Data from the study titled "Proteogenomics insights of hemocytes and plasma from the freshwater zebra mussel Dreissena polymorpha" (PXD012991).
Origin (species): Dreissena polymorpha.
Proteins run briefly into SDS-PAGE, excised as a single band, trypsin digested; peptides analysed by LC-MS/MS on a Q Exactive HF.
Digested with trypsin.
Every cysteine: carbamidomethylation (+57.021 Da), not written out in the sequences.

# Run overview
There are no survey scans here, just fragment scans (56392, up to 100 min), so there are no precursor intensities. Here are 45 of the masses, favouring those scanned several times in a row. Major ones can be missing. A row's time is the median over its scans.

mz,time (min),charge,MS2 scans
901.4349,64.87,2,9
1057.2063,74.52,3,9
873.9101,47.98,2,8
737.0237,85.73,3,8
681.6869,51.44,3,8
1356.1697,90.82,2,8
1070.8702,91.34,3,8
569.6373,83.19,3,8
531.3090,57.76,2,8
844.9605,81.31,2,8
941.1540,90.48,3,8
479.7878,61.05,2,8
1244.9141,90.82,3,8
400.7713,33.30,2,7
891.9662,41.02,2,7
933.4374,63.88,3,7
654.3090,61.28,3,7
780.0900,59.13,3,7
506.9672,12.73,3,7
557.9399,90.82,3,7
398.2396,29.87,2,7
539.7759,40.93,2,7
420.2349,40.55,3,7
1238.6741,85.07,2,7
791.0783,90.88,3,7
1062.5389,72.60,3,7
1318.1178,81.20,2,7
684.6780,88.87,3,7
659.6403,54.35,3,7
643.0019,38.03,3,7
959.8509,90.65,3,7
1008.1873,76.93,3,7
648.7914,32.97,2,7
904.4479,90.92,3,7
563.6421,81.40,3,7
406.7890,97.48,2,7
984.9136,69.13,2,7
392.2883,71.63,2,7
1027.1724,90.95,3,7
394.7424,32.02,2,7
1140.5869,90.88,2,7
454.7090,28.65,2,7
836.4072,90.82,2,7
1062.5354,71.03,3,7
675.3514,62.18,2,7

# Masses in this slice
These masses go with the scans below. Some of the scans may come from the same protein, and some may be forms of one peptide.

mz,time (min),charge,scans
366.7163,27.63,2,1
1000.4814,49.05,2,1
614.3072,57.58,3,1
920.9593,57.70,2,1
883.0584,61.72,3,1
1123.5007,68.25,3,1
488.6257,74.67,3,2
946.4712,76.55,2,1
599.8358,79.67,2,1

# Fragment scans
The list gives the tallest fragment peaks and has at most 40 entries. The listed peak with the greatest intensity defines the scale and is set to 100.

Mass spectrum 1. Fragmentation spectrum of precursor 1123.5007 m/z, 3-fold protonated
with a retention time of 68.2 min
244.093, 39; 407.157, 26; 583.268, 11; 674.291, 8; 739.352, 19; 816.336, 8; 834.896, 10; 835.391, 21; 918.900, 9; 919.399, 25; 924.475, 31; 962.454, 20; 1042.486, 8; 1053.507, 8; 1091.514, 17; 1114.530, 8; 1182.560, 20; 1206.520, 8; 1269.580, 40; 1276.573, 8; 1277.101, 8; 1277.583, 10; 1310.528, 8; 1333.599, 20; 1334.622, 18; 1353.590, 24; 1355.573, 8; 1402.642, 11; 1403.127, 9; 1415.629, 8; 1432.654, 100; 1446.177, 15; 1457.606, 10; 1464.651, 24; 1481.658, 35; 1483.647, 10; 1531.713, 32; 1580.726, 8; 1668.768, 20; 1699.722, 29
Labelled peaks:
ion	m/z
b2	244.093
b3	407.157
y4	583.268
y6	739.352
b7	816.336
y14++	834.896
y14++ iso1	835.391
b15++	918.900
b15++ iso1	919.399
y8	924.475
y9	1053.507
y10	1182.560
y11	1269.580
y21++	1276.573
b11	1310.528
y22++	1333.599
y12-NH3	1415.629
y12	1432.654
b12	1457.606
y13	1531.713
y14	1668.768
b14	1699.722
Call: NEYASHNYTTEFIEHVYSEEGKGVFTCR via the M+1 peak 0.85 or something else 0.15
From: ATP-dependent 6-phosphofructokinase (DPMN_022614, A0A9D4NMT4)

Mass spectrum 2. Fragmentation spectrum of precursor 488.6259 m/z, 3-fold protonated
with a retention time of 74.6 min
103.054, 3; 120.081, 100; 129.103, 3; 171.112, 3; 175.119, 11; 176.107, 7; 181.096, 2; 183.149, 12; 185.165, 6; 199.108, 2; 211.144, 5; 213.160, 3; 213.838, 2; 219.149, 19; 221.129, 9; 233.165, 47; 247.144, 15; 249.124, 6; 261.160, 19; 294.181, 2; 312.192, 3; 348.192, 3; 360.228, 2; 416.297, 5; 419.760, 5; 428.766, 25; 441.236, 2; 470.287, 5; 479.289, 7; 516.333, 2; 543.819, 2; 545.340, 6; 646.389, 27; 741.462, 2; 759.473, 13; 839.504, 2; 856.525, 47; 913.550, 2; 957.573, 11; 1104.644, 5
Labelled peaks:
ion	m/z
imm F	120.081
int TP-CO	171.112
y1	175.119
int TP-H2O	181.096
int PL-CO	183.149
int LV-CO	185.165
int TP	199.108
int PL	211.144
int LV	213.160
int VF-CO	219.149
int FT-CO	221.129
a2	233.165
int VF	247.144
int FT	249.124
b2	261.160
int TPL-H2O	294.181
int TPL	312.192
int VFT	348.192
b3	360.228
y3	416.297
y7-H2O++	419.760
y7++	428.766
int PLTE	441.236
y8-H2O++	470.287
y8++	479.289
y9-H2O++	543.819
y4	545.340
y5	646.389
y6-H2O	741.462
y6	759.473
y7-NH3	839.504
y7	856.525
y8	957.573
y9	1104.644
Call: FLVFTPLTELKR 0.99
From: ATP-dependent 6-phosphofructokinase (DPMN_022614, A0A9D4NMT4)

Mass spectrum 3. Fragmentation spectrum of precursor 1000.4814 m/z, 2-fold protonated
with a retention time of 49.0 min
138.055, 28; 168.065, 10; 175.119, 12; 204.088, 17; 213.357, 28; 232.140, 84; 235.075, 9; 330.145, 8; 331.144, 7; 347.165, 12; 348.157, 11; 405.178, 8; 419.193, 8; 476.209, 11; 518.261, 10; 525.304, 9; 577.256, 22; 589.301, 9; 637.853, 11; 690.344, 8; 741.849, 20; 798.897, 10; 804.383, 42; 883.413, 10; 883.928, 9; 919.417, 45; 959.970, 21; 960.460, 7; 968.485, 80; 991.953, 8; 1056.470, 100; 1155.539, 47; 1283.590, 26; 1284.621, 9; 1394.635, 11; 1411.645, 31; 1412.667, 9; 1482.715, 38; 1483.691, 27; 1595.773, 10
Labelled peaks:
ion	m/z
y1	175.119
y2	232.140
int SM(ox)	235.075
y3-NH3	330.145
y3	347.165
int SM(ox)L	348.157
b4	405.178
int SM(ox)LA	419.193
y4	476.209
b5	518.261
b6-CH4SO	525.304
y5	577.256
b6	589.301
y6	690.344
y13++	741.849
y7	804.383
y8	919.417
p-NH3++	991.953
y9	1056.470
y10	1155.539
y11	1283.590
y12-NH3	1394.635
y12	1411.645
y13	1482.715
y14	1595.773
Call: AVSM(ox)LAQQVHDNLTEDGR 0.99
From: ATP-dependent 6-phosphofructokinase (DPMN_022614, A0A9D4NMT4)

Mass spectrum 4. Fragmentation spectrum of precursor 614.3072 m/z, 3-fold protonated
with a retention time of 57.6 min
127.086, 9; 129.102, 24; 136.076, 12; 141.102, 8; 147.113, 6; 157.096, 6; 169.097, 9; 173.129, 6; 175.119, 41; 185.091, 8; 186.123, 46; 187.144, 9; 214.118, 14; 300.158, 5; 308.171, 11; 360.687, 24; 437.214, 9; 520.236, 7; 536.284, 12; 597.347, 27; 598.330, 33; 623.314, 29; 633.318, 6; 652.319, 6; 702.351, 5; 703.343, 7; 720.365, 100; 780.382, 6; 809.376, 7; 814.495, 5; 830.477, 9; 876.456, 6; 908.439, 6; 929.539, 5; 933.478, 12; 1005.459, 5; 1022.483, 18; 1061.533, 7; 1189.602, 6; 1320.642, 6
Labelled peaks:
ion	m/z
int GV-CO	129.102
int GV	157.096
y1	175.119
int PS	185.091
a2	186.123
b2	214.118
int LGH	308.171
y6++	360.687
y3	437.214
y4	536.284
y5	623.314
b6	652.319
y6-H2O	702.351
y6-NH3	703.343
y6	720.365
b7	780.382
y8	876.456
b8	908.439
y9	933.478
b10-NH3	1005.459
b10	1022.483
y10	1061.533
y11	1189.602
y12	1320.642
Call: NVLGHMQQGGVPSVFDR 0.99
From: ATP-dependent 6-phosphofructokinase (DPMN_022614, A0A9D4NMT4)

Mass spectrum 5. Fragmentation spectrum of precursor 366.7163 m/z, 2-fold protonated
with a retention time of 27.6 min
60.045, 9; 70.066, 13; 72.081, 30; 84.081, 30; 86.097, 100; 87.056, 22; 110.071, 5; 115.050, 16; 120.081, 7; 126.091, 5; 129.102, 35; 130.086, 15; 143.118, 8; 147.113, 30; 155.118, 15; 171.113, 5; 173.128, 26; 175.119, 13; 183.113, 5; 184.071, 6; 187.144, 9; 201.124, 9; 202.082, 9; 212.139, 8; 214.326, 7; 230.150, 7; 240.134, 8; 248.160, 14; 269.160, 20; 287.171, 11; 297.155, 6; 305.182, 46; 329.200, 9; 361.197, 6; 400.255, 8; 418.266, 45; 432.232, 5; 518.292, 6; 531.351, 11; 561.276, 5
Labelled peaks:
ion	m/z
imm S	60.045
imm K-NH3	84.081
imm L/I	86.097
a2	87.056
b2	115.050
y1-H2O	129.102
y1-NH3	130.086
int LG-CO	143.118
y1	147.113
int LG	171.113
b3-H2O	184.071
y4-NH3++	201.124
b3	202.082
y2-H2O	230.150
y2	248.160
y3-H2O	287.171
b4-H2O	297.155
y3	305.182
y7-H2O++	329.200
y4-H2O	400.255
y4	418.266
y5	531.351
Call: GGSLLGTK 0.95
From: ATP-dependent 6-phosphofructokinase (DPMN_022614, A0A9D4NMT4)

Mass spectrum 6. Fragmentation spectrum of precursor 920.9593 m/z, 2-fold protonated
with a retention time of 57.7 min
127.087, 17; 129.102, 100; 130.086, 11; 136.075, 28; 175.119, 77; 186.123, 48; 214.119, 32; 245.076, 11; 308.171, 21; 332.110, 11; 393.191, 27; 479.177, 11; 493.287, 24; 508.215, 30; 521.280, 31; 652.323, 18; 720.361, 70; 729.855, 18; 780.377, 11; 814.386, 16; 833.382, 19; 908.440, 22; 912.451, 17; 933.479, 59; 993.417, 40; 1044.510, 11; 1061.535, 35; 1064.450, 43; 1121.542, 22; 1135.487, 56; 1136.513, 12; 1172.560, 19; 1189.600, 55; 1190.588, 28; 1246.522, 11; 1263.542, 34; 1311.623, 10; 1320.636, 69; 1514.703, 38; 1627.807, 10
Same neutral mass as scan 4, in a different charge state and at about the same time. Recurring here: that scan's b7, b8, y1, y6, y9, y10, y11 and y12.
Labelled peaks:
ion	m/z
y1	175.119
a2	186.123
b2	214.119
int LGH	308.171
a5	493.287
b5	521.280
b6	652.323
y6	720.361
b7	780.377
b8	908.440
p-NH3++	912.451
y9	933.479
y10-NH3	1044.510
y10	1061.535
b11	1121.542
y11-NH3	1172.560
y11	1189.600
y12	1320.636
y14	1514.703
y15	1627.807
Call: NVLGHMQQGGVPSVFDR 0.99
From: ATP-dependent 6-phosphofructokinase (DPMN_022614, A0A9D4NMT4)
Likely co-fragmented peptide: FSDEVQAACLPDDSMR, charge 2, m/z 920.90; its peaks: y3 393.191, b4 479.177, y4 508.215, y7 833.382, y8 993.417, y9 1064.450, y10 1135.487, y11 1263.542

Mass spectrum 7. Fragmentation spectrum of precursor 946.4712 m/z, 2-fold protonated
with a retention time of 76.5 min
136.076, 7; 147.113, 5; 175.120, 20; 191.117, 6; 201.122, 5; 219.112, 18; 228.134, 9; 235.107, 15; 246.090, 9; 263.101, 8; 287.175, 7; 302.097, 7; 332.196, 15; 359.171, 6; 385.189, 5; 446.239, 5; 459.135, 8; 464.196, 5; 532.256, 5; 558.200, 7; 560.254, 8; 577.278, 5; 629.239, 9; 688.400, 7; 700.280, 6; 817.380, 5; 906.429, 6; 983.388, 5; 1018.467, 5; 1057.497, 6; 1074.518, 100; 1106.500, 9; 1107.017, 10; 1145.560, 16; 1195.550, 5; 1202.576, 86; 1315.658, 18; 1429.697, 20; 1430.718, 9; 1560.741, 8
Labelled peaks:
ion	m/z
y1	175.120
a2	191.117
b2	219.112
int NI	228.134
int MN	246.090
b3	332.196
b5-NH3	560.254
b5	577.278
y8	906.429
y10-NH3	1057.497
y10	1074.518
y11	1145.560
y12	1202.576
y13	1315.658
y14	1429.697
y15	1560.741
Call: FAIMNIGAPACGMNAVVR 0.99
From: ATP-dependent 6-phosphofructokinase (DPMN_022614, A0A9D4NMT4)

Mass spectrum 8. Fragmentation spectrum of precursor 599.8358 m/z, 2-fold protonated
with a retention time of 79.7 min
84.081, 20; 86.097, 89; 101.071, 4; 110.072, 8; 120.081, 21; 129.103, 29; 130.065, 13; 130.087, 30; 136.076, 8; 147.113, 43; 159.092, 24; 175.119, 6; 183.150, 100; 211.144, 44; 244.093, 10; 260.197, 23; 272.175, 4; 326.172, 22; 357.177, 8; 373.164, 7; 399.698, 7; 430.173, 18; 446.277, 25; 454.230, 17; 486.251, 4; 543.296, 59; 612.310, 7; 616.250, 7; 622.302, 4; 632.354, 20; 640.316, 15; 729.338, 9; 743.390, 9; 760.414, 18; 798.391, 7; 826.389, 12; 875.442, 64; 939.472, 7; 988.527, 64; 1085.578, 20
Labelled peaks:
ion	m/z
imm K-NH3	84.081
imm L/I	86.097
imm Q	101.071
y1-H2O	129.103
y1-NH3	130.087
y1	147.113
imm W	159.092
a2	183.150
b2	211.144
int DQ	244.093
y2	260.197
int PLD	326.172
int LDQ	357.177
int WW	373.164
int DQW	430.173
y3	446.277
int PLDQ	454.230
y7-NH3++	486.251
y8++	543.296
int DQWW	616.250
y4	632.354
y5-NH3	743.390
y5	760.414
int PLDQWW	826.389
y6	875.442
b7	939.472
y7	988.527
y8	1085.578
Call: LPLDQWWLK 0.99
From: ATP-dependent 6-phosphofructokinase (DPMN_022614, A0A9D4NMT4)

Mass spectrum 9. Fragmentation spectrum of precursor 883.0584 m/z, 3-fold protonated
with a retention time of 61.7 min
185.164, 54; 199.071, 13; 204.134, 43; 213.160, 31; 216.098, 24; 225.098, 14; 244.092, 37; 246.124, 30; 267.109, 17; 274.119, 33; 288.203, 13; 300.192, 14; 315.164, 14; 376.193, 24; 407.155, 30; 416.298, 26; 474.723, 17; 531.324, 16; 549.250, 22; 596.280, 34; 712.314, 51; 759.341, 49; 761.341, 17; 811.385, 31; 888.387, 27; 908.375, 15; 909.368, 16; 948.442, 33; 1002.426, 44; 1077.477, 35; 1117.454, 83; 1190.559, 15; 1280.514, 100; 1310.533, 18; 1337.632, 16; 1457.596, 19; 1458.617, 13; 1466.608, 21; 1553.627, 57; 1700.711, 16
Labelled peaks:
ion	m/z
y2	204.134
a2	216.098
b2	244.092
y3-H2O	315.164
b3	407.155
y8++	474.723
y5	549.250
y6	712.314
y7	811.385
y8	948.442
y9	1077.477
y10	1190.559
b11	1310.533
y11	1337.632
b12	1457.596
Call: NEYASHNYTTEFIEHVYSEEGK 0.90
From: ATP-dependent 6-phosphofructokinase (DPMN_022614, A0A9D4NMT4)
Likely co-fragmented peptide: LVSWYDNEYGYSNR, charge 2, m/z 883.39; its peaks: b2 213.160, b3 300.192, y3 376.193, y5 596.280, y6 759.341, y7 888.387, y8 1002.426, y9 1117.454, y10 1280.514, y12 1553.627

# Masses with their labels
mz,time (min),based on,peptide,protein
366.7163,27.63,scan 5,GGSLLGTK,ATP-dependent 6-phosphofructokinase (A0A9D4NMT4)
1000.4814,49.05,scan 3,AVSM(ox)LAQQVHDNLTEDGR,ATP-dependent 6-phosphofructokinase (A0A9D4NMT4)
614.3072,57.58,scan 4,NVLGHMQQGGVPSVFDR,ATP-dependent 6-phosphofructokinase (A0A9D4NMT4)
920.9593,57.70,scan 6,NVLGHMQQGGVPSVFDR,ATP-dependent 6-phosphofructokinase (A0A9D4NMT4)
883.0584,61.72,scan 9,NEYASHNYTTEFIEHVYSEEGK,ATP-dependent 6-phosphofructokinase (A0A9D4NMT4)
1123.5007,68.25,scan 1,NEYASHNYTTEFIEHVYSEEGKGVFTCR via the M+1 peak,ATP-dependent 6-phosphofructokinase (A0A9D4NMT4)
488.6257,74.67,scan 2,FLVFTPLTELKR,ATP-dependent 6-phosphofructokinase (A0A9D4NMT4)
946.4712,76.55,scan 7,FAIMNIGAPACGMNAVVR,ATP-dependent 6-phosphofructokinase (A0A9D4NMT4)
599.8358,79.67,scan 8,LPLDQWWLK,ATP-dependent 6-phosphofructokinase (A0A9D4NMT4)

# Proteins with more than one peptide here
- Scans 1, 2, 3, 4, 5, 6, 7, 8 and 9: 8 peptides of ATP-dependent 6-phosphofructokinase (DPMN_022614, A0A9D4NMT4). These scans cover residues 421-438, 496-503, 663-690, 692-708, 718-735, 753-764 and 772-780 of its 813 residues.